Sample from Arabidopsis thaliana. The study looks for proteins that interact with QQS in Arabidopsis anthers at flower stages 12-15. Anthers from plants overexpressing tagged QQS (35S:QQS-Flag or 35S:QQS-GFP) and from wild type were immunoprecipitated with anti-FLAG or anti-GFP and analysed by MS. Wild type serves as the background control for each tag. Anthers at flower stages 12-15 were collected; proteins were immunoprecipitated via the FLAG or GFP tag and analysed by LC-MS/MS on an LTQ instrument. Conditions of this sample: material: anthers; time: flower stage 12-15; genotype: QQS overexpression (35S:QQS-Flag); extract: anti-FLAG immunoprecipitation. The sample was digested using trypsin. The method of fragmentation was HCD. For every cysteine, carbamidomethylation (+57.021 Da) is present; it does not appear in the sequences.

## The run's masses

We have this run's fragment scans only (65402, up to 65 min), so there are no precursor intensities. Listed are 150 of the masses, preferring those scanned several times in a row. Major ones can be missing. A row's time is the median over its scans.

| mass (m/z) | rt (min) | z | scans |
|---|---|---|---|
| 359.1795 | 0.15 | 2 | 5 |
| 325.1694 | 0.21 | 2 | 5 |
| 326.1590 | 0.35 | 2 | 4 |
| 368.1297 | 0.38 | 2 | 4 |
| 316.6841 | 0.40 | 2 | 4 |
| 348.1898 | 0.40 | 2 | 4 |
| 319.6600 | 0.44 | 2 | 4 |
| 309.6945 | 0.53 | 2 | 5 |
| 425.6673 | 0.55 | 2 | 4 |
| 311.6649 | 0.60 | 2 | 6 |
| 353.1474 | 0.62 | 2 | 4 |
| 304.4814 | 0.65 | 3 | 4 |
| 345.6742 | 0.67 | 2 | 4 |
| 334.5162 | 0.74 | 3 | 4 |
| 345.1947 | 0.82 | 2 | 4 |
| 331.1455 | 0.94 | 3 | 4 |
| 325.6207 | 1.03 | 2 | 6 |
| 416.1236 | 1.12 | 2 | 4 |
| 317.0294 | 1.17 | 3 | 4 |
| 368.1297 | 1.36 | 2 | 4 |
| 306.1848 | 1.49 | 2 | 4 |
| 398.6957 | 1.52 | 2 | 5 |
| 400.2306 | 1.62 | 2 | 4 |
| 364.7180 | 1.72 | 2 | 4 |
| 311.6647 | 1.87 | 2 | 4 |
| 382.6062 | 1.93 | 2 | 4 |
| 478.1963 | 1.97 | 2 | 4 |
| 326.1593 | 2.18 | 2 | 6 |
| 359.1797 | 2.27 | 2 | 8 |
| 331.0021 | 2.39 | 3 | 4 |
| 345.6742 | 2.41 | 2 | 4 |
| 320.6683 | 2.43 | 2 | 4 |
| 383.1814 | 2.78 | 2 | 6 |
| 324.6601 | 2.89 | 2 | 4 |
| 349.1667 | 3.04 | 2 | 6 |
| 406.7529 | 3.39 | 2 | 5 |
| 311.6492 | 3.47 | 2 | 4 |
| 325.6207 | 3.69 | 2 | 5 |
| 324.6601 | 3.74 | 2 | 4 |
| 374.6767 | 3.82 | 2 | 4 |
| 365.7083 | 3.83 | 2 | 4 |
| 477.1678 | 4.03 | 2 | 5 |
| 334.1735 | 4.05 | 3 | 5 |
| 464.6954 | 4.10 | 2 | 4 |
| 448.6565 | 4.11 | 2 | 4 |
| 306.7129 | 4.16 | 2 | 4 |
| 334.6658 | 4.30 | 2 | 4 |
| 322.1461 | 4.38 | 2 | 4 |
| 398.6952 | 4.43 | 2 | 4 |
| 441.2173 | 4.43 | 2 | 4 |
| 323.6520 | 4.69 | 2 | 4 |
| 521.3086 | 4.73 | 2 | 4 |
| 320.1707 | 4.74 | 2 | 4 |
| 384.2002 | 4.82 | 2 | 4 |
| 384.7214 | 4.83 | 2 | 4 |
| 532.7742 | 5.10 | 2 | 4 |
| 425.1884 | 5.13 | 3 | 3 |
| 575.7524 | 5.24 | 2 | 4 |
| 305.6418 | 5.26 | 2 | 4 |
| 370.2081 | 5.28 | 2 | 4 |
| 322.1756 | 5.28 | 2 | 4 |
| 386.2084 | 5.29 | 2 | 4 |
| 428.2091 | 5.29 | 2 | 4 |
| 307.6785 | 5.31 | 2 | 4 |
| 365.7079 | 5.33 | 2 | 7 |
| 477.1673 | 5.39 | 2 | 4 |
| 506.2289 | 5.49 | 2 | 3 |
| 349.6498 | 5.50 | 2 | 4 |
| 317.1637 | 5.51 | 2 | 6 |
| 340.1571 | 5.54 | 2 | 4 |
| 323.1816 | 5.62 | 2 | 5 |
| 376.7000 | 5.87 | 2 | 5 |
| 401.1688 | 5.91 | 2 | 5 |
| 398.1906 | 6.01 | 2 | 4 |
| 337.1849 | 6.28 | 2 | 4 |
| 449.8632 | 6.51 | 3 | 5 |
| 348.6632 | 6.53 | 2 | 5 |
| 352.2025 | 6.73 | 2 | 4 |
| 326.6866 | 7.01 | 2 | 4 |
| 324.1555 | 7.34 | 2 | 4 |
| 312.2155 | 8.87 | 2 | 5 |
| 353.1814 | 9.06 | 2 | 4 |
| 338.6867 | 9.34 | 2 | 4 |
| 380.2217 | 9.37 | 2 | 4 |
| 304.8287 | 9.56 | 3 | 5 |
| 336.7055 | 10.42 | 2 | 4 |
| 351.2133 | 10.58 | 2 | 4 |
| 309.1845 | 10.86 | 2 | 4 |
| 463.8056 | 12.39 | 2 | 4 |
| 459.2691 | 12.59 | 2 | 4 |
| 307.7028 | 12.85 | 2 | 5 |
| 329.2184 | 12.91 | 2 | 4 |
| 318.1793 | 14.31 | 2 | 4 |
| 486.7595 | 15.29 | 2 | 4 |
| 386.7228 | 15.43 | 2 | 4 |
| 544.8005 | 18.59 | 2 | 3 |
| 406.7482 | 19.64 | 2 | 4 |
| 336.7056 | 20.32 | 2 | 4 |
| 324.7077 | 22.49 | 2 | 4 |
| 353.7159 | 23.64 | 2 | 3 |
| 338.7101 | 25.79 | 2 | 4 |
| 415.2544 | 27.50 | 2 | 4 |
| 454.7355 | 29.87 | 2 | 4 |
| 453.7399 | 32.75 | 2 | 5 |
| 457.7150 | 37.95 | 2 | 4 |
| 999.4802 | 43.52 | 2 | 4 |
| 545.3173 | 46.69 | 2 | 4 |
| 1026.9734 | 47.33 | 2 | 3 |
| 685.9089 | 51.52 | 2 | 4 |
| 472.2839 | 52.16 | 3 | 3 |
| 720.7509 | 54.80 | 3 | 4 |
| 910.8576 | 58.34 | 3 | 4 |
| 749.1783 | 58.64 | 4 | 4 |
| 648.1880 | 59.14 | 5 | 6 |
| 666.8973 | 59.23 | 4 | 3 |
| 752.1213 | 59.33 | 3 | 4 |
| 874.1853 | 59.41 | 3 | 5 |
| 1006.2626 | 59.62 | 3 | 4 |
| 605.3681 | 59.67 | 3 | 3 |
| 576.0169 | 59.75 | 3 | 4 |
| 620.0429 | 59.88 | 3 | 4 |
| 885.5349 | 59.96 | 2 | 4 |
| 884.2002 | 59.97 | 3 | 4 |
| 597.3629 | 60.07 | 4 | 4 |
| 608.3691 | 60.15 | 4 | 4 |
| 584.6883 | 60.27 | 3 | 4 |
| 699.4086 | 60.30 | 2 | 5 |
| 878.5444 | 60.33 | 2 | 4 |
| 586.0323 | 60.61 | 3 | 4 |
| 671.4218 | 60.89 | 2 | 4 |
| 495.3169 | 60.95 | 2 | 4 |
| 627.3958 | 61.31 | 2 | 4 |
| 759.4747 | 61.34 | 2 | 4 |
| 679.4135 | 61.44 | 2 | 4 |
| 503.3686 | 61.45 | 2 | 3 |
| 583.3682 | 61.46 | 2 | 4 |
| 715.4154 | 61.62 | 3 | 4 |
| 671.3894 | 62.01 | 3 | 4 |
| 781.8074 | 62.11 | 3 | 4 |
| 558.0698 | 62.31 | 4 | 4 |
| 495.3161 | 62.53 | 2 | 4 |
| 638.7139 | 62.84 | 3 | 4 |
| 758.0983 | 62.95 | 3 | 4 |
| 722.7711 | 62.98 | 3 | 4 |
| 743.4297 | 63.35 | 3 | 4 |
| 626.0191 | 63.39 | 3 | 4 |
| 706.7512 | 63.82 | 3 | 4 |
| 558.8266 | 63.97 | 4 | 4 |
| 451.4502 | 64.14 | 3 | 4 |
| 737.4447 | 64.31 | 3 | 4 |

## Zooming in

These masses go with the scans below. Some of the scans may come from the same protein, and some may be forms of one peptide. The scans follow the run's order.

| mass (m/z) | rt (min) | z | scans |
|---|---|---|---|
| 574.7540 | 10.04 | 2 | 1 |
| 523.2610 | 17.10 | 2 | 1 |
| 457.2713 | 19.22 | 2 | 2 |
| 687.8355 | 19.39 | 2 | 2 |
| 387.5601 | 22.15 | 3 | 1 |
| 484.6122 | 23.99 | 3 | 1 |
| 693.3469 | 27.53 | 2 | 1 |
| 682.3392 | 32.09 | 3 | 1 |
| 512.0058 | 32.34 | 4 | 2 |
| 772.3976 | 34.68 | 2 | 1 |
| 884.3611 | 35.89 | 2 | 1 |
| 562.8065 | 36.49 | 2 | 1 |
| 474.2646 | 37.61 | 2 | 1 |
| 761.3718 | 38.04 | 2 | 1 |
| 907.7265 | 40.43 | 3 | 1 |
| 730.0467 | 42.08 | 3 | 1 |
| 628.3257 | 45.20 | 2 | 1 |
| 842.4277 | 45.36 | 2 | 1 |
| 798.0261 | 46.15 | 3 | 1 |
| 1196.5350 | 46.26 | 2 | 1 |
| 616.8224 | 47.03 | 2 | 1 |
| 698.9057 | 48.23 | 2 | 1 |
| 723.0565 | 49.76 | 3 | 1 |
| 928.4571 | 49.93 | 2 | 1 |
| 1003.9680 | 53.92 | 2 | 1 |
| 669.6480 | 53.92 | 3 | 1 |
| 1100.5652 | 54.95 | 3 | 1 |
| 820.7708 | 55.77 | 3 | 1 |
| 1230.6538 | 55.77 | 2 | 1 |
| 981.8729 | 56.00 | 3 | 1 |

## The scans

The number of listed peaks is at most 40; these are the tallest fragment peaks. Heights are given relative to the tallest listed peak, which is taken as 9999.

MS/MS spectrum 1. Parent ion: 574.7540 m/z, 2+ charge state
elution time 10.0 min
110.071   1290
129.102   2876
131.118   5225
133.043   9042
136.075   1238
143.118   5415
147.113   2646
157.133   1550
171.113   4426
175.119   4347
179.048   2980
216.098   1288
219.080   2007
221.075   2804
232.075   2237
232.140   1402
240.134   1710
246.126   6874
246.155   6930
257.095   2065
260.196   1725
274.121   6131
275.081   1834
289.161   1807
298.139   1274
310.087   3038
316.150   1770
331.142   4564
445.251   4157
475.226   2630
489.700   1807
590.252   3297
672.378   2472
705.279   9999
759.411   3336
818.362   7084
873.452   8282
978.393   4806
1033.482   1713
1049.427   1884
Fragment annotation:
  133.043 imm. C(cam)
  143.118 a2
  171.113 b2
  175.119 y1
  232.075 int AC
  246.126 int CL-CO
  246.155 y2
  274.121 int CL
  331.142 b3
  475.226 y4
  489.700 y8 2+
  590.252 y5
  705.279 y6
  818.362 y7
  978.393 y8
  1049.427 y9
Peptide: VACLDDNDAR
Estimated confidence: 0.99
Source protein: UDP-sugar pyrophosphorylase (USP, Q9C5I1)

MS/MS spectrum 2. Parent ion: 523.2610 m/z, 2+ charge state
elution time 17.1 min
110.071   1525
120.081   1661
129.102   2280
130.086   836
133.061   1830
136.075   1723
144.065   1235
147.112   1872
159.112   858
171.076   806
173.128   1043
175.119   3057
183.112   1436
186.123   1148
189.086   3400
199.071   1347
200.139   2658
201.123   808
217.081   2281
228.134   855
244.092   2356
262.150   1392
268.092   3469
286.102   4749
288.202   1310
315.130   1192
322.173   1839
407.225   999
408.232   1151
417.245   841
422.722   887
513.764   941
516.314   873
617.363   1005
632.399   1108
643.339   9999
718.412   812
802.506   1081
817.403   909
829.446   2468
Fragment annotation:
  175.119 y1
  189.086 a2
  199.071 b2-H2O
  217.081 b2
  286.102 b3-H2O
  288.202 y2
  322.173 y5 2+
  417.245 y3
  643.339 y5
  829.446 y7
Peptide: DTSVPEEIR
Estimated confidence: 0.99
Source protein: UDP-sugar pyrophosphorylase (USP, Q9C5I1)

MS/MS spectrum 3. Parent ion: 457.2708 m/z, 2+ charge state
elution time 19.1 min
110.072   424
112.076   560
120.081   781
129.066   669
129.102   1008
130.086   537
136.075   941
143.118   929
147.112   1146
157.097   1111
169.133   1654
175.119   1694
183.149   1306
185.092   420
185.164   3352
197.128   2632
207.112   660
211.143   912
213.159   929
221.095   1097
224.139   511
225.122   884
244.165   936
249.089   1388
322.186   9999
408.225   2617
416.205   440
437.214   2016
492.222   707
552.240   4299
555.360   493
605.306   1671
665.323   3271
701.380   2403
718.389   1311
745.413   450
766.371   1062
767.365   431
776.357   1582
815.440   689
Fragment annotation:
  129.102 y1-H2O
  130.086 y1-NH3
  147.112 y1
  185.164 a2
  213.159 b2
  701.380 y7
Peptide: LVGPLESAK
Estimated confidence: 0.90
Source protein: GDSL esterase/lipase At5g45950 (At5g45950, Q9FJ41)
Further peaks fit a co-eluting peptide: VPLINCAK/2 at m/z 457.76, with b2 197.128, y4 492.222, y5 605.306, y6 718.389, y7 815.440

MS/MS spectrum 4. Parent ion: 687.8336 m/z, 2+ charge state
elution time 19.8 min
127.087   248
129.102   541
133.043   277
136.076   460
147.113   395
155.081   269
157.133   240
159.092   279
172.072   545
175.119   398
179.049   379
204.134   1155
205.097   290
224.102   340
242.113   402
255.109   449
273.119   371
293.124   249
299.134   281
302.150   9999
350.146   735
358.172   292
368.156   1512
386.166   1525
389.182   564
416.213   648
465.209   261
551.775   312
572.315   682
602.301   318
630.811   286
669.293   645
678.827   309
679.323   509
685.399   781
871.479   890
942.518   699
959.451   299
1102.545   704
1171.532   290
Fragment annotation:
  129.102 y1-H2O
  133.043 imm. C(cam)
  147.113 y1
  159.092 imm. W
  172.072 b2
  204.134 y2
  255.109 b3-H2O
  273.119 b3
  416.213 y4
  551.775 y9 2+
  572.315 y5
  602.301 y10 2+
  630.811 y11 2+
  678.827 parent-H2O 2+
  679.323 parent-NH3 2+
  685.399 y6
  871.479 y7
  942.518 y8
  959.451 b8
  1102.545 y9
  1171.532 b10
Peptide: NGTCAWLRPDGK
Estimated confidence: 0.99
Source protein: S-adenosylmethionine synthase 1 (SAM1, P23686)

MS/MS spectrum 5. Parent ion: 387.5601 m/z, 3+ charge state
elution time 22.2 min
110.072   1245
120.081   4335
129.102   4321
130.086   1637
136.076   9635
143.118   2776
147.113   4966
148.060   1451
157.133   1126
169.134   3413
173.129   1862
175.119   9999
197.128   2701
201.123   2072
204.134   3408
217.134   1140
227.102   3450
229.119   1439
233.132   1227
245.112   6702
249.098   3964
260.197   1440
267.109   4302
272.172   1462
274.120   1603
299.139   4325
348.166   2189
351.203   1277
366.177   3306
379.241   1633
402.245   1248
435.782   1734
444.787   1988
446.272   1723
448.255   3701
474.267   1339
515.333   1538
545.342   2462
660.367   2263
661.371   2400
Fragment annotation:
  110.072 imm. H
  148.060 y1
  227.102 y2-H2O
  245.112 y2
  249.098 b2-H2O
  267.109 b2
  348.166 b3-H2O
  366.177 b3
  402.245 b7 2+
Peptide: EHVIKPVIPE
Estimated confidence: 0.99
Source protein: S-adenosylmethionine synthase 1 (SAM1, P23686) (or a close relative)

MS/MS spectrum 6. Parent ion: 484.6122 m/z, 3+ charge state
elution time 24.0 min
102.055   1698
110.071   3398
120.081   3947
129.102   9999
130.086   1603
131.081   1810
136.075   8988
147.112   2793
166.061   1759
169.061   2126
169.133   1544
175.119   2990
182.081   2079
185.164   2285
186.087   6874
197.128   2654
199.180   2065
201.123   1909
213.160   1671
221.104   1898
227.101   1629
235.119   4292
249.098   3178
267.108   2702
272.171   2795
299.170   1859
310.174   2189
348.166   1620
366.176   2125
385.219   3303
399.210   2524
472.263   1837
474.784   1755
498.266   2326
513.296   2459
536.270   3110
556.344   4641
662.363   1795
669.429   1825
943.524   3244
Against scan 5, the neutral mass is about 291.16 Da heavier. Shared peaks include that scan's b2 and b3. Shifted by that mass: that scan's y2 to 536.270 (y4 here).
Fragment annotation:
  102.055 a1
  110.071 imm. H
  136.075 imm. Y
  182.081 y1
  249.098 b2-H2O
  267.108 b2
  310.174 y2
  348.166 b3-H2O
  366.176 b3
  536.270 y4
Peptide: EHVIKPVIPEKY
Estimated confidence: 0.80
Source protein: S-adenosylmethionine synthase 1 (SAM1, P23686) (or a close relative), if the peptide is right

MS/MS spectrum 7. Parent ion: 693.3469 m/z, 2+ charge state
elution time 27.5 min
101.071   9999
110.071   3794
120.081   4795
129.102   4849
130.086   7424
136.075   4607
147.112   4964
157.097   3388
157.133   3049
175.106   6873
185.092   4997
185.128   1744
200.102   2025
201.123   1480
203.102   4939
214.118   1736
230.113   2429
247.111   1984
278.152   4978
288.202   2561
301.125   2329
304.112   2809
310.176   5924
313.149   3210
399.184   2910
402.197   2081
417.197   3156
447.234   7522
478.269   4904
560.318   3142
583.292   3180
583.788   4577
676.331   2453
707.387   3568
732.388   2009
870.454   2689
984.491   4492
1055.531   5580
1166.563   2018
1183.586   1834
Fragment annotation:
  101.071 imm. Q
  110.071 imm. H
  120.081 imm. F
  129.102 y1-H2O
  130.086 y1-NH3
  136.075 imm. Y
  147.112 y1
  175.106 a2
  185.092 b2-H2O
  200.102 int QA
  203.102 b2
  230.113 int TQ
  310.176 y2
  313.149 b3-H2O
  402.197 b4
  447.234 y3
  560.318 y4
  583.788 y9-NH3 2+
  707.387 y5
  870.454 y6
  984.491 y7
  1055.531 y8
  1166.563 y9-NH3
  1183.586 y9
Peptide: TTQANYFLHYK
Estimated confidence: 0.99
Source protein: GDSL esterase/lipase At5g45950 (At5g45950, Q9FJ41)

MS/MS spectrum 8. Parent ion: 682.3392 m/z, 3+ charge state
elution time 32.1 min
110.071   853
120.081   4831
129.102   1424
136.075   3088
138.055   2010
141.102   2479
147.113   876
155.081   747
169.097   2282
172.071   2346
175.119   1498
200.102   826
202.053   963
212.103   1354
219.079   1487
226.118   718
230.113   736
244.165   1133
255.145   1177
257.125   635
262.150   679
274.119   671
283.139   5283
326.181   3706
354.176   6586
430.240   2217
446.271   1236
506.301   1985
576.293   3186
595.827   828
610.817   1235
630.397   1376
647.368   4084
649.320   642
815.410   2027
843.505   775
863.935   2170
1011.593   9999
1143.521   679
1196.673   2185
Fragment annotation:
  110.071 imm. H
  120.081 imm. F
  136.075 imm. Y
  172.071 b2
  175.119 y1
  430.240 y4
  576.293 y15 3+
  815.410 y14 2+
  863.935 y15 2+
Peptide: GNFPPYGENFINHKPTGR
Estimated confidence: 0.90
Source protein: GDSL esterase/lipase At5g45950 (At5g45950, Q9FJ41)

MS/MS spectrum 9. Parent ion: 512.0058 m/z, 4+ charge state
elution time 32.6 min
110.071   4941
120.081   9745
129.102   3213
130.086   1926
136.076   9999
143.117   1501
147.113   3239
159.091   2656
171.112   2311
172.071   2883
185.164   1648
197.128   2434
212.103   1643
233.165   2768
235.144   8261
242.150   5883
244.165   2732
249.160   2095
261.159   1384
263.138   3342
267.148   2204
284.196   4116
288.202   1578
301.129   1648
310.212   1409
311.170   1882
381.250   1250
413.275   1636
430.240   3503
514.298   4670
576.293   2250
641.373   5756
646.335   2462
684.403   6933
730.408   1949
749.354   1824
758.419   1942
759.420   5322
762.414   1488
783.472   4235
The same neutral mass as scan 8, in a different charge state. Shared peaks include that scan's b2, y4 and y15 3+.
Fragment annotation:
  110.071 imm. H
  120.081 imm. F
  136.076 imm. Y
  172.071 b2
  301.129 b3-H2O
  430.240 y4
  576.293 y15 3+
Peptide: GNFPPYGENFINHKPTGR
Estimated confidence: 0.60
Source protein: GDSL esterase/lipase At5g45950 (At5g45950, Q9FJ41), if the peptide is right
Further peaks fit a co-eluting peptide: AGIVGLPNVGK/2 at m/z 512.81, with y1 147.113, b3 242.150, y5 514.298, y7 684.403, y8 783.472

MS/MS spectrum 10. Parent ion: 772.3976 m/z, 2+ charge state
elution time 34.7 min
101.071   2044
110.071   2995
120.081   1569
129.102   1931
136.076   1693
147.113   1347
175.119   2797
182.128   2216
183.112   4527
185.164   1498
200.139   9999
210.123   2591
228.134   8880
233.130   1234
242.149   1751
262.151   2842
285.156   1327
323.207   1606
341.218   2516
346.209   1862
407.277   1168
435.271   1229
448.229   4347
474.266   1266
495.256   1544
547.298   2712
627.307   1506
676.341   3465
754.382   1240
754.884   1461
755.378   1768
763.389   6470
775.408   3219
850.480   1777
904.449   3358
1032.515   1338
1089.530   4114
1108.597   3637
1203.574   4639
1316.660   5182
Fragment annotation:
  101.071 a1
  175.119 y1
  200.139 a2
  210.123 b2-H2O
  228.134 b2
  262.151 y2
  285.156 int LNG
  323.207 b3-H2O
  341.218 b3
  448.229 y3
  495.256 b5-NH3
  547.298 y4
  676.341 y5
  763.389 parent-H2O 2+
  775.408 y6
  904.449 y7
  1032.515 y8
  1089.530 y9
  1203.574 y10
  1316.660 y11
Peptide: QVLNGQEVEVWSR
Estimated confidence: 0.99
Source protein: UDP-sugar pyrophosphorylase (USP, Q9C5I1)

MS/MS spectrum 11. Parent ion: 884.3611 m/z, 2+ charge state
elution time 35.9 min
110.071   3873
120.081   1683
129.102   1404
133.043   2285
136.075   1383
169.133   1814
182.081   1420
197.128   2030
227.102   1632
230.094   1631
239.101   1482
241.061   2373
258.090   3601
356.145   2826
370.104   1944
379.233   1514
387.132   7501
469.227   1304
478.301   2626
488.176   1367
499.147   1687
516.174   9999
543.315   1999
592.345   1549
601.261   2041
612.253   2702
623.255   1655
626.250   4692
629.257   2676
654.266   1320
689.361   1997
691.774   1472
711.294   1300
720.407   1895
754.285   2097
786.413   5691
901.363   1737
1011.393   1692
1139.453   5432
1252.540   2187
Fragment annotation:
  110.071 imm. H
  120.081 imm. F
  133.043 a1
  136.075 imm. Y
  182.081 y1
  227.102 int PE
  230.094 a2
  239.101 y2
  258.090 b2
  356.145 int PEE
  387.132 b3
  469.227 int PEEI
  488.176 a4
  516.174 b4
  601.261 a5
  626.250 b12 2+
  629.257 b5
  654.266 y5
  691.774 b13 2+
  711.294 y6
  1011.393 y9
  1139.453 y11
  1252.540 y12
Peptide: CPEEIGAGDQGHMFGY
Estimated confidence: 0.99
Source protein: S-adenosylmethionine synthase 1 (SAM1, P23686)

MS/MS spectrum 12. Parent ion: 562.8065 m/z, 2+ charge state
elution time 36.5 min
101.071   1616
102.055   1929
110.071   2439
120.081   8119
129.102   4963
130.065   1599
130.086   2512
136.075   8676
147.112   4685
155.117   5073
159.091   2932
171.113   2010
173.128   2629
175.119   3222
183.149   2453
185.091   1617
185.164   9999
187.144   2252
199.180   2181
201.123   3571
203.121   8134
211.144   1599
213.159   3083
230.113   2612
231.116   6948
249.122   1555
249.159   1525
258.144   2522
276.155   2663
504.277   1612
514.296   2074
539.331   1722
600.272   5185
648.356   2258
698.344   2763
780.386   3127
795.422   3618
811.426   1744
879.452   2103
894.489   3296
Fragment annotation:
  102.055 imm. E
  120.081 imm. F
  129.102 y1-H2O
  130.086 y1-NH3
  147.112 y1
  203.121 a2
  231.116 b2
  648.356 y6
  795.422 y7
  894.489 y8
Peptide: VMVFGEITTK
Estimated confidence: 0.85
Source protein: S-adenosylmethionine synthase 1 (SAM1, P23686) (or a close relative)

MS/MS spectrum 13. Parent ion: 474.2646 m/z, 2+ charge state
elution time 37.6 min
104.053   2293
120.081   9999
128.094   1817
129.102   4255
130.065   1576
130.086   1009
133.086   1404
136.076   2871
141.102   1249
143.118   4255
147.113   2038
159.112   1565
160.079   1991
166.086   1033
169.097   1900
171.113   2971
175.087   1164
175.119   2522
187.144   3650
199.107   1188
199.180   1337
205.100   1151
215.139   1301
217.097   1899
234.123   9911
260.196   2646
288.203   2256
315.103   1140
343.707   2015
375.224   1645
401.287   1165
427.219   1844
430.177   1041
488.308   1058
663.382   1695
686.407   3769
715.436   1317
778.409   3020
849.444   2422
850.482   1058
Fragment annotation:
  104.053 imm. M
  129.102 y1-H2O
  130.086 y1-NH3
  147.113 y1
  205.100 a2
  260.196 y2
  375.224 y3
  488.308 y4
  715.436 y6
Peptide: MTINLDLK
Estimated confidence: 0.90
Source protein: S-adenosylmethionine synthase 1 (SAM1, P23686) (or a close relative)

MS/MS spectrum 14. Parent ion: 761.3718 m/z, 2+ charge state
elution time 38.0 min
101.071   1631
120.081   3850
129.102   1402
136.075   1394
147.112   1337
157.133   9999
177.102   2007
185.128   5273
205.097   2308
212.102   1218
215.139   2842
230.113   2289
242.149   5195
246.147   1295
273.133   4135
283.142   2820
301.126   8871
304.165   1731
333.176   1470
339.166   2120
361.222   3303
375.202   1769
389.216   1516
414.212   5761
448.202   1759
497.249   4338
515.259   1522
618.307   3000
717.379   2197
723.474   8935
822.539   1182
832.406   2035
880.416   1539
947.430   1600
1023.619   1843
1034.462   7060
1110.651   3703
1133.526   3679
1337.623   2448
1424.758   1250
Fragment annotation:
  120.081 imm. F
  129.102 y1-H2O
  147.112 y1
  157.133 a2
  177.102 int GF-CO
  185.128 b2
  205.097 int GF
  242.149 b3
  304.165 int GFV
  333.176 y3
  361.222 a4
  389.216 b4
  448.202 y4
  618.307 y6
  717.379 y7
  832.406 y8
  947.430 y9
  1034.462 y10
  1133.526 y11
  1337.623 y13
Peptide: AIGFVSDDVGLDADK
Estimated confidence: 0.99
Source protein: S-adenosylmethionine synthase 1 (SAM1, P23686)

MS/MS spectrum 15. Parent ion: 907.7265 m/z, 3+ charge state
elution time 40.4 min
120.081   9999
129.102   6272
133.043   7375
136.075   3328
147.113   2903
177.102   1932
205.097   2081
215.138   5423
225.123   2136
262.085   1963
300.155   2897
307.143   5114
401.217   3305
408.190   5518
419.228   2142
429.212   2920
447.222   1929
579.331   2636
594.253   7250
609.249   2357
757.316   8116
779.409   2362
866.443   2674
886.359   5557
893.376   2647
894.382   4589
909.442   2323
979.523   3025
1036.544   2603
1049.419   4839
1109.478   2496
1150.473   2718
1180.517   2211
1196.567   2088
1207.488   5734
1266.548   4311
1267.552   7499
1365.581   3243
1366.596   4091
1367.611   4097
Fragment annotation:
  120.081 imm. F
  129.102 y1-H2O
  133.043 imm. C(cam)
  136.075 imm. Y
  147.113 y1
  177.102 int FG-CO
  205.097 int FG
  262.085 int TC
  300.155 int VEA
  307.143 y2
  408.190 y3
  447.222 int FVEA
  579.331 b5
  594.253 y5
  757.316 y6
  779.409 b7
  866.443 b8
  886.359 y7
  979.523 b9
  1036.544 b10
  1049.419 y8
  1150.473 y9
  1196.567 b11
  1207.488 y10
Peptide: KFGFVEASLGCCGTGTYEYGETCK
Estimated confidence: 0.99
Source protein: GDSL esterase/lipase At5g45950 (At5g45950, Q9FJ41)

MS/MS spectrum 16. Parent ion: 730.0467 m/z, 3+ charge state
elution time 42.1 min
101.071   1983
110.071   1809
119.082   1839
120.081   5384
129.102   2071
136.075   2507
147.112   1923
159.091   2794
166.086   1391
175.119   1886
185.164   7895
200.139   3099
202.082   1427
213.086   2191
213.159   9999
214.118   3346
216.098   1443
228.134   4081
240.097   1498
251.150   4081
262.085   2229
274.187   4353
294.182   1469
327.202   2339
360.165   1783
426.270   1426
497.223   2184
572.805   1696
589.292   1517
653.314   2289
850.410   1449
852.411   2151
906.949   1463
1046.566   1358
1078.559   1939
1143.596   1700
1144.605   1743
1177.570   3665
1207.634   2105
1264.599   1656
Fragment annotation:
  101.071 imm. Q
  110.071 imm. H
  120.081 imm. F
  166.086 y1
  185.164 a2
  200.139 int NI-CO
  213.086 int PD
  213.159 b2
  214.118 int VN
  216.098 int QS
  228.134 int NI
  327.202 int LVN
  360.165 y3
  426.270 b4
  497.223 y4
  589.292 y11 2+
  653.314 y6
  852.411 y8
  1177.570 y11
  1264.599 y12
Peptide: VLVNIEQQSPDIAQGVHGHF
Estimated confidence: 0.90
Source protein: S-adenosylmethionine synthase 1 (SAM1, P23686) (or a close relative)

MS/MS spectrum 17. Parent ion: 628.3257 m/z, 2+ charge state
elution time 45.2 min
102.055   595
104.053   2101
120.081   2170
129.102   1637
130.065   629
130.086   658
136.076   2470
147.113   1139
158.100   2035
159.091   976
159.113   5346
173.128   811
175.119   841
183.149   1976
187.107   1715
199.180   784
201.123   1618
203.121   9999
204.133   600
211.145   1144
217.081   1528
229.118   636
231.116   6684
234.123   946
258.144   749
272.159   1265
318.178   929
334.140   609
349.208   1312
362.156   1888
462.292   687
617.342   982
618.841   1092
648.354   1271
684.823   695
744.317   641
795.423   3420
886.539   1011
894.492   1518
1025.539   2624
Against scan 12, this peptide measures about 131.04 Da heavier. The peaks in common include scan 12's y1, y6, y7 and y8. Shifted by that mass: that scan's b2 to 362.156 (b3 here).
Fragment annotation:
  102.055 imm. E
  104.053 imm. M
  120.081 imm. F
  129.102 y1-H2O
  130.086 y1-NH3
  147.113 y1
  203.121 a2
  231.116 b2
  334.140 int FGE
  349.208 y3
  362.156 b3
  462.292 y4
  648.354 y6
  795.423 y7
  894.492 y8
  1025.539 y9
Peptide: MVMVFGEITTK
Estimated confidence: 0.99
Source protein: S-adenosylmethionine synthase 1 (SAM1, P23686) (or a close relative)

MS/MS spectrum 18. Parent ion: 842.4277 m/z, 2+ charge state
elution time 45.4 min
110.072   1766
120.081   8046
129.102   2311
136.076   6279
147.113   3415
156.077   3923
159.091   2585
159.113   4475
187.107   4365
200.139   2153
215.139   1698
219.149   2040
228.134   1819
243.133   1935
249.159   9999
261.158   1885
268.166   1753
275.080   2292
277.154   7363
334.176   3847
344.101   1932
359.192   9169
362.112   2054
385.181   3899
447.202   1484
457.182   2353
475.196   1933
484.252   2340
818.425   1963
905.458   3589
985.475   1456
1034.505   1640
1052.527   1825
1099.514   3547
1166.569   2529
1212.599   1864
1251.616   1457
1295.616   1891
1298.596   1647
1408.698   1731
Fragment annotation:
  120.081 imm. F
  129.102 y1-H2O
  136.076 imm. Y
  147.113 y1
  159.113 a2
  187.107 b2
  334.176 b3
  359.192 y3
  1251.616 y11
Peptide: SVFVDTYETGLIPDK
Estimated confidence: 0.99
Source protein: S-adenosylmethionine synthase 1 (SAM1, P23686)

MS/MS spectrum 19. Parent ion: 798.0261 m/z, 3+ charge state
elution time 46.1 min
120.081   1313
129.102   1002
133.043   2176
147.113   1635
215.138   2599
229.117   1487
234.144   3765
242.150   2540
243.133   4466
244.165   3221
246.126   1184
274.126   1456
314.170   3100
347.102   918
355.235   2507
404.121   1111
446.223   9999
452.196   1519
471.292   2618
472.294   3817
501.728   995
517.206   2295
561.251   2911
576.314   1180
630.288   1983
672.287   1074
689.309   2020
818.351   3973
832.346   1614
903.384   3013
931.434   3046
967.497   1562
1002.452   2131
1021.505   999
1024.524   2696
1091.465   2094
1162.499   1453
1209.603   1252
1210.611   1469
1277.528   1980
Fragment annotation:
  129.102 y1-H2O
  133.043 imm. C(cam)
  147.113 y1
  215.138 int LE-CO
  229.117 int LD
  234.144 y2
  242.150 int QI
  243.133 int LE
  246.126 a2
  347.102 int DAC
  404.121 int CDQ
  446.223 y4
  517.206 b4
  561.251 y5
  630.288 b5
  672.287 y6-NH3
  689.309 y6
  818.351 y7
  832.346 b7
  903.384 b8
  931.434 y8
  1002.452 b9
  1091.465 y9
  1162.499 y10
  1277.528 y11
Peptide: LCDQISDAVLDACLEQDPDSK
Estimated confidence: 0.99
Source protein: S-adenosylmethionine synthase 1 (SAM1, P23686) (or a close relative)

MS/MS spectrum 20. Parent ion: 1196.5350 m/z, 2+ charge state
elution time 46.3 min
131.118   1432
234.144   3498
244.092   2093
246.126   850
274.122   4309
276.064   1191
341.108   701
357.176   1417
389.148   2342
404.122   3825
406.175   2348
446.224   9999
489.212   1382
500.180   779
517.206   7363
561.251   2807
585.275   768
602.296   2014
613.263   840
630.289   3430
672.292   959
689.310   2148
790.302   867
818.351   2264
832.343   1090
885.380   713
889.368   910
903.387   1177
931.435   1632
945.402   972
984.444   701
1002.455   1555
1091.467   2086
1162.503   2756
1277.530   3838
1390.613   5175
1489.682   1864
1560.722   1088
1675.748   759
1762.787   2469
Same neutral mass as scan 19, at another charge and at about the same time. Shared peaks include scan 19's y4, y5, y6, y7, y8, y9, y10 and y11.
Fragment annotation:
  234.144 y2
  244.092 int DQ
  246.126 a2
  274.122 b2
  276.064 int CD
  357.176 int DQI
  389.148 b3
  404.122 int CDQ
  446.224 y4
  489.212 a4
  500.180 b4-NH3
  517.206 b4
  561.251 y5
  602.296 a5
  613.263 b5-NH3
  630.289 b5
  689.310 y6
  818.351 y7
  832.343 b7
  885.380 b8-H2O
  903.387 b8
  931.435 y8
  984.444 b9-H2O
  1002.455 b9
  1091.467 y9
  1162.503 y10
  1277.530 y11
  1390.613 y12
  1489.682 y13
  1560.722 y14
  1675.748 y15
  1762.787 y16
Peptide: LCDQISDAVLDACLEQDPDSK
Estimated confidence: 0.99
Source protein: S-adenosylmethionine synthase 1 (SAM1, P23686) (or a close relative)

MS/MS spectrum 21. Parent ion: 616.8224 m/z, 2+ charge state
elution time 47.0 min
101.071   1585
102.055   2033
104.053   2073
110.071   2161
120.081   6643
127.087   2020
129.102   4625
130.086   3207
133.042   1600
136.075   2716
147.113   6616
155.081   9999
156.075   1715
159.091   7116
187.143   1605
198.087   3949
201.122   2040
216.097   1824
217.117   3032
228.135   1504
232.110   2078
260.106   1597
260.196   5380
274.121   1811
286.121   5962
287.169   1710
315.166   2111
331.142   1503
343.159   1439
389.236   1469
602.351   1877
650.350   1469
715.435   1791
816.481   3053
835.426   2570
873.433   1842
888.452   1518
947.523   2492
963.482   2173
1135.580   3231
Compared with scan 13, the neutral mass is about 285.12 Da heavier. The peaks in common include that scan's y1, y2 and y6.
Fragment annotation:
  104.053 imm. M
  127.087 a2
  129.102 y1-H2O
  130.086 y1-NH3
  147.113 y1
  155.081 b2
  228.135 int IN
  260.196 y2
  286.121 b3
  343.159 int NLD
  602.351 y5
  715.435 y6
  816.481 y7
  947.523 y8
  1135.580 y10
Peptide: PGMMTINLDLK
Estimated confidence: 0.99
Source protein: S-adenosylmethionine synthase 1 (SAM1, P23686) (or a close relative)

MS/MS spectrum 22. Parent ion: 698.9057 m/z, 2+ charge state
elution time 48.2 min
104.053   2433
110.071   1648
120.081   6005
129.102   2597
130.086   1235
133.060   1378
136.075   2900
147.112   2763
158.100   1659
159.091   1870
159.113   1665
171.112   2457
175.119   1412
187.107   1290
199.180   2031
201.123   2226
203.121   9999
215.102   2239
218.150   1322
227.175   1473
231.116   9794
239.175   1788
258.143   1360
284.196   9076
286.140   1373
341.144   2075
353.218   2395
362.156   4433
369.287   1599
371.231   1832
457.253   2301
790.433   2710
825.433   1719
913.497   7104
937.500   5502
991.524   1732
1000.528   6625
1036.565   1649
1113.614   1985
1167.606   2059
Fragment annotation:
  129.102 y1-H2O
  130.086 y1-NH3
  147.112 y1
  171.112 b2
  201.123 y2-NH3
  218.150 y2
  284.196 b3
  341.144 int PDQ
  371.231 int GLLS
  457.253 y8 2+
  913.497 y8
  1000.528 y9
  1113.614 y10
Peptide: LGLLSPDQIELAK
Estimated confidence: 0.99
Source protein: UDP-sugar pyrophosphorylase (USP, Q9C5I1)

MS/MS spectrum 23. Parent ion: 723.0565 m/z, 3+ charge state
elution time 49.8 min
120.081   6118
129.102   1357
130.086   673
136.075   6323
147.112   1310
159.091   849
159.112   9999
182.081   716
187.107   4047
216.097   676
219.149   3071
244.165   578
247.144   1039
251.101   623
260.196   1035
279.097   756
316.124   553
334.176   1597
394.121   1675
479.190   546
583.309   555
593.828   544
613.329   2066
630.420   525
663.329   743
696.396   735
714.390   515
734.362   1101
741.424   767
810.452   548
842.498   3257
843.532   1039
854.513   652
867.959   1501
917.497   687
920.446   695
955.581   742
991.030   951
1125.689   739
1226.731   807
Compared with scan 18, this peptide measures about 483.31 Da heavier. Shared peaks include scan 18's b2, b3 and y1. Shifted by that mass: scan 18's y3 to 842.498 (y7 here).
Fragment annotation:
  120.081 imm. F
  129.102 y1-H2O
  130.086 y1-NH3
  136.075 imm. Y
  147.112 y1
  159.112 a2
  187.107 b2
  219.149 int VF-CO
  247.144 int VF
  260.196 y2
  334.176 b3
  583.309 int PDKEI
  630.420 y5
  696.396 int PDKEIL
  810.452 y14 2+
  842.498 y7
  867.959 y15 2+
  917.497 y16 2+
  955.581 y8
  991.030 y17 2+
  1125.689 y10
  1226.731 y11
Peptide: SVFVDTYETGLIPDKEILK
Estimated confidence: 0.99
Source protein: S-adenosylmethionine synthase 1 (SAM1, P23686)

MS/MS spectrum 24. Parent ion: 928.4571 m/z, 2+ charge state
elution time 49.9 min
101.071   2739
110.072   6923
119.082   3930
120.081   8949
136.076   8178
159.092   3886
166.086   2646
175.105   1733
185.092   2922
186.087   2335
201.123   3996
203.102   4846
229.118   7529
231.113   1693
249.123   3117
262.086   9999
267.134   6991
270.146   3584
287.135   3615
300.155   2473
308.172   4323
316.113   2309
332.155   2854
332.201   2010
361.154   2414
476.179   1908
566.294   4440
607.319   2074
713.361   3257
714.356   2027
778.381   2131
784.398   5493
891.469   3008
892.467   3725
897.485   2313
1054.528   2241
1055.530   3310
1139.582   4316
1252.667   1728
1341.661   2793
Fragment annotation:
  101.071 imm. Q
  120.081 imm. F
  201.123 y2-NH3
  262.086 b2
  361.154 b3
  476.179 b4
  566.294 y5
  713.361 y6
  784.398 y7
  897.485 y8
  1139.582 y10
  1252.667 y11
Peptide: TCVDQLNQIAFSFNAK
Estimated confidence: 0.99
Source protein: GDSL esterase/lipase At5g45950 (At5g45950, Q9FJ41)

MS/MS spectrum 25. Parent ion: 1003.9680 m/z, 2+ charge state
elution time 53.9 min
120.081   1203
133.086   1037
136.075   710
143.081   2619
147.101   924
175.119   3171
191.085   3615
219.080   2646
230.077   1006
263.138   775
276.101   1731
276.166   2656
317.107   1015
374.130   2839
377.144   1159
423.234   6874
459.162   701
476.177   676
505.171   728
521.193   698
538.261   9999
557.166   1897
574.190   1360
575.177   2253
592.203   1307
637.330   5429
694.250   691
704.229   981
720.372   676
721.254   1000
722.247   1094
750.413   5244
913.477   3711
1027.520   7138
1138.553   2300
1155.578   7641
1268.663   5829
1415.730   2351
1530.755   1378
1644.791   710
Fragment annotation:
  120.081 imm. F
  136.075 imm. Y
  175.119 y1
  191.085 a2
  219.080 b2
  230.077 int ND
  276.101 b3
  276.166 y2
  317.107 int SND
  374.130 int GSND
  377.144 int NDF
  423.234 y3
  459.162 b5-H2O
  538.261 y4
  574.190 b6-H2O
  575.177 b6-NH3
  592.203 b6
  637.330 y5
  721.254 b7-H2O
  722.247 b7-NH3
  750.413 y6
  913.477 y7
  1027.520 y8
  1138.553 y9-NH3
  1155.578 y9
  1268.663 y10
  1415.730 y11
  1530.755 y12
  1644.791 y13
Peptide: SMGSNDFLQNYLVDFTR
Estimated confidence: 0.99
Source protein: GDSL esterase/lipase At5g45950 (At5g45950, Q9FJ41)

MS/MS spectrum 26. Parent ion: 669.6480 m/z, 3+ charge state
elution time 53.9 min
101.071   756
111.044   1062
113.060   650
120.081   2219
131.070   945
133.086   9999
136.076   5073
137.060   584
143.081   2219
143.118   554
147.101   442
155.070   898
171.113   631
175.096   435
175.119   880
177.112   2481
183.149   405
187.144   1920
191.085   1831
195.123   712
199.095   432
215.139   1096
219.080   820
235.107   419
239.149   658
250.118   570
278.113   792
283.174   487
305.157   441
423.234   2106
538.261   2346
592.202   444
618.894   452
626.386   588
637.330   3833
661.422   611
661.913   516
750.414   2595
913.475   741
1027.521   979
Same neutral mass as scan 25, at another charge and at about the same time. Recurring here: that scan's b6, y1, y3, y4, y5, y6, y7 and y8.
Fragment annotation:
  101.071 imm. Q
  120.081 imm. F
  136.076 imm. Y
  175.119 y1
  191.085 a2
  219.080 b2
  250.118 int NY-CO
  278.113 int NY
  423.234 y3
  538.261 y4
  592.202 b6
  637.330 y5
  750.414 y6
  913.475 y7
  1027.521 y8
Peptide: SMGSNDFLQNYLVDFTR
Estimated confidence: 0.99
Source protein: GDSL esterase/lipase At5g45950 (At5g45950, Q9FJ41)

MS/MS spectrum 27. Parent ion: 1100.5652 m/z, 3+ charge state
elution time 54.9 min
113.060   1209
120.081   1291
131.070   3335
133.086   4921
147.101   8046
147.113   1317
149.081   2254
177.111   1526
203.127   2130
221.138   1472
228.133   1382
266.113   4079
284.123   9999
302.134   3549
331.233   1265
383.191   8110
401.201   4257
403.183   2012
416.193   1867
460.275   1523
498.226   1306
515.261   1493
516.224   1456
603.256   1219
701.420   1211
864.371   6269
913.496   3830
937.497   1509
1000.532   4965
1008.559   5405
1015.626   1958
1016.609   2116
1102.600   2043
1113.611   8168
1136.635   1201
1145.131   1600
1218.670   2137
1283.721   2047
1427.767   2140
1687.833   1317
Compared with scan 22, this peptide measures about 1902.88 Da heavier. Recurring here: that scan's y1, y8, y9 and y10.
Fragment annotation:
  120.081 imm. F
  147.113 y1
  228.133 int NL
  284.123 b3-H2O
  302.134 b3
  331.233 y3
  383.191 b4-H2O
  401.201 b4
  403.183 int STVD
  460.275 y4
  516.224 b5
  603.256 b6
  701.420 y6
  864.371 b8
  913.496 y8
  1000.532 y9
  1008.559 y19 2+
  1113.611 y10
  1145.131 y22 2+
  1218.670 y23 2+
  1283.721 y12
Peptide: [+42.0106]-ASTVDSNFFSSVPALHSNLGLLSPDQIELAK
Estimated confidence: 0.99
Source protein: UDP-sugar pyrophosphorylase (USP, Q9C5I1)

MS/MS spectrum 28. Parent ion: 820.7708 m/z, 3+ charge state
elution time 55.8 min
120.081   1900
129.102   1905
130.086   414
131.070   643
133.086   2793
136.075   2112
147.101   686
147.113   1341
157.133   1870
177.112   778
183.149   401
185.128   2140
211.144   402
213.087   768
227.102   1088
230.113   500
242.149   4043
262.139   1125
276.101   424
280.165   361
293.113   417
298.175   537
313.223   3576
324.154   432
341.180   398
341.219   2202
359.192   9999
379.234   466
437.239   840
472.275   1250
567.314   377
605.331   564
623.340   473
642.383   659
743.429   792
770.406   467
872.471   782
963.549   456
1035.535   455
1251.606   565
Relative to scan 18, the neutral mass is about 776.45 Da heavier. Recurring here: that scan's y1, y3 and y11. Moved by the same mass: that scan's b2 to 963.549 (b10 here).
Fragment annotation:
  120.081 imm. F
  129.102 y1-H2O
  130.086 y1-NH3
  136.075 imm. Y
  147.113 y1
  157.133 a2
  183.149 int PL-CO
  185.128 b2
  211.144 int PL
  213.087 int PD
  227.102 int PE
  242.149 b3
  262.139 y2
  280.165 int PLS-H2O
  293.113 int YE
  298.175 int PLS
  313.223 a4
  324.154 int PEP
  341.180 y3-H2O
  341.219 b4
  359.192 y3
  437.239 int PEPL
  472.275 y4
  567.314 b6
  623.340 int PEPLSV
  642.383 y6
  743.429 y7
  872.471 y8
  963.549 b10
  1035.535 y9
  1251.606 y11
Peptide: AIGVPEPLSVFVDTYETGLIPDK
Estimated confidence: 0.99
Source protein: S-adenosylmethionine synthase 1 (SAM1, P23686)

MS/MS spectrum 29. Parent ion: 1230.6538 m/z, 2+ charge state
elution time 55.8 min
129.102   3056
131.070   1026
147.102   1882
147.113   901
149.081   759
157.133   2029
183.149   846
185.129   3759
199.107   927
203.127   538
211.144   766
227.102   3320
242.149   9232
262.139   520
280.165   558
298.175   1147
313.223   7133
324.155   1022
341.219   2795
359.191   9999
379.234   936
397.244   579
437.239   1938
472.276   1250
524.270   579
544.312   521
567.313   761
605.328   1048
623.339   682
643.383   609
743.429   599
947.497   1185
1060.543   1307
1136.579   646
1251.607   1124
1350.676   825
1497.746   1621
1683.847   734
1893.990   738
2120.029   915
The same neutral mass as scan 28, in a different charge state and at about the same time. Recurring here: scan 28's b4, b6, y1, y2, y3, y4, y7 and y11.
Fragment annotation:
  129.102 y1-H2O
  147.113 y1
  157.133 a2
  183.149 int PL-CO
  185.129 b2
  199.107 int PE-CO
  211.144 int PL
  227.102 int PE
  242.149 b3
  262.139 y2
  280.165 int PLS-H2O
  298.175 int PLS
  313.223 a4
  324.155 int PEP
  341.219 b4
  359.191 y3
  397.244 int PLSV
  437.239 int PEPL
  472.276 y4
  524.270 int PEPLS
  544.312 int PLSVF
  567.313 b6
  623.339 int PEPLSV
  643.383 int PLSVFV
  743.429 y7
  947.497 y17 2+
  1060.543 y19 2+
  1136.579 y10
  1251.607 y11
  1350.676 y12
  1497.746 y13
  1683.847 y15
  1893.990 y17
Peptide: AIGVPEPLSVFVDTYETGLIPDK
Estimated confidence: 0.99
Source protein: S-adenosylmethionine synthase 1 (SAM1, P23686)

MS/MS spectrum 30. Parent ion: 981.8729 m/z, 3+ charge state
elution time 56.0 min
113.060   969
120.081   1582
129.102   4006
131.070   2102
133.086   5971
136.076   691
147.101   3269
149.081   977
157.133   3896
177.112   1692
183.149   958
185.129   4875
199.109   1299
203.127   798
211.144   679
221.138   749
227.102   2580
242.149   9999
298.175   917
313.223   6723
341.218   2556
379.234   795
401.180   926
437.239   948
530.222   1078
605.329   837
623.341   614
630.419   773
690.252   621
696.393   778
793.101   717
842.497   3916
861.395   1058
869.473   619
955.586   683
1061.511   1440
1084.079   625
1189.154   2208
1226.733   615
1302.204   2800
Against scan 29, the neutral mass is about 483.30 Da heavier. The peaks in common include that scan's b2, b3 and b4. Shifted by that mass, divided by the ion's charge: that scan's y1 to 630.419 (y5 here), y3 to 842.497 (y7 here), y4 to 955.586 (y8 here), y7 to 1226.733 (y11 here), y17 2+ to 1189.154 (y21 2+ here).
Fragment annotation:
  120.081 imm. F
  129.102 y1-H2O
  136.076 imm. Y
  157.133 a2
  183.149 int PL-CO
  185.129 b2
  199.109 int PE-CO
  211.144 int PL
  227.102 int PE
  242.149 b3
  298.175 int PLS
  313.223 a4
  341.218 b4
  437.239 int PEPL
  623.341 int PEPLSV
  630.419 y5
  696.393 int PDKEIL
  842.497 y7
  955.586 y8
  1084.079 y19 2+
  1189.154 y21 2+
  1226.733 y11
  1302.204 y23 2+
Peptide: AIGVPEPLSVFVDTYETGLIPDKEILK
Estimated confidence: 0.90
Source protein: S-adenosylmethionine synthase 1 (SAM1, P23686)

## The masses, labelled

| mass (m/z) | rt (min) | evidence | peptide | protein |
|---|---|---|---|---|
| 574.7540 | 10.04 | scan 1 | VACLDDNDAR | USP |
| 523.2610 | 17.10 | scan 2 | DTSVPEEIR | USP |
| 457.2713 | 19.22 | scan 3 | LVGPLESAK | At5g45950 |
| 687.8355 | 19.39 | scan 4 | NGTCAWLRPDGK | SAM1 |
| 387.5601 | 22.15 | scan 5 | EHVIKPVIPE | SAM1 (or a close relative) |
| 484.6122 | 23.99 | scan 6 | EHVIKPVIPEKY (uncertain) | SAM1 (or a close relative), if the peptide is right |
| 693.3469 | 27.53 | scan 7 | TTQANYFLHYK | At5g45950 |
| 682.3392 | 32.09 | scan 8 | GNFPPYGENFINHKPTGR | At5g45950 |
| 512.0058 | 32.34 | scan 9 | GNFPPYGENFINHKPTGR (uncertain) | At5g45950, if the peptide is right |
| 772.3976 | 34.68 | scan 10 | QVLNGQEVEVWSR | USP |
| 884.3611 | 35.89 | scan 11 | CPEEIGAGDQGHMFGY | SAM1 |
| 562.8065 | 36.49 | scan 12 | VMVFGEITTK | SAM1 (or a close relative) |
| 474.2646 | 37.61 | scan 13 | MTINLDLK | SAM1 (or a close relative) |
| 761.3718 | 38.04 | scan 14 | AIGFVSDDVGLDADK | SAM1 |
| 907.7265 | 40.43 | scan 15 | KFGFVEASLGCCGTGTYEYGETCK | At5g45950 |
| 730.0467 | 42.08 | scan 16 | VLVNIEQQSPDIAQGVHGHF | SAM1 (or a close relative) |
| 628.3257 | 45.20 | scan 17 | MVMVFGEITTK | SAM1 (or a close relative) |
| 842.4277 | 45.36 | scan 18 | SVFVDTYETGLIPDK | SAM1 |
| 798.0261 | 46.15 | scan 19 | LCDQISDAVLDACLEQDPDSK | SAM1 (or a close relative) |
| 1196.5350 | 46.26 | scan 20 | LCDQISDAVLDACLEQDPDSK | SAM1 (or a close relative) |
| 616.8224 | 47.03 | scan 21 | PGMMTINLDLK | SAM1 (or a close relative) |
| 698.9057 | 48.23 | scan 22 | LGLLSPDQIELAK | USP |
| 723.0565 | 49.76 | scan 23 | SVFVDTYETGLIPDKEILK | SAM1 |
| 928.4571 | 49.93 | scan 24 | TCVDQLNQIAFSFNAK | At5g45950 |
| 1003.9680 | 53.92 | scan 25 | SMGSNDFLQNYLVDFTR | At5g45950 |
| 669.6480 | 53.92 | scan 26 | SMGSNDFLQNYLVDFTR | At5g45950 |
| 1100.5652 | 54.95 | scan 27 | [+42.0106]-ASTVDSNFFSSVPALHSNLGLLSPDQIELAK | USP |
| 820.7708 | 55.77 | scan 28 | AIGVPEPLSVFVDTYETGLIPDK | SAM1 |
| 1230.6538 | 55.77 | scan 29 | AIGVPEPLSVFVDTYETGLIPDK | SAM1 |
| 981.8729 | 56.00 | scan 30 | AIGVPEPLSVFVDTYETGLIPDKEILK | SAM1 |

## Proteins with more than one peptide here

- Scans 1, 2, 10, 22 and 27: 5 peptides of UDP-sugar pyrophosphorylase (USP, Q9C5I1). These scans cover residues 2-32, 227-236, 490-502 and 580-588 of its 614 residues.
- Scans 3, 7, 8, 15, 24, 25 and 26: 6 peptides of GDSL esterase/lipase At5g45950 (At5g45950, Q9FJ41). These scans cover residues 63-80, 140-150, 156-164, 174-190, 244-259 and 293-316 of its 357 residues. Scan 9 may belong here too.
- Scans 4, 5, 11, 12, 13, 14, 16, 17, 18, 19, 20, 21, 23, 28, 29 and 30: 14 peptides of S-adenosylmethionine synthase 1 (SAM1, P23686). These scans cover residues 19-39, 50-60, 75-89, 92-111, 114-129, 158-169, 212-221, 309-335 and 345-355 of its 393 residues. 7 of the peptides could also come from a close relative. Scan 6 may belong here too.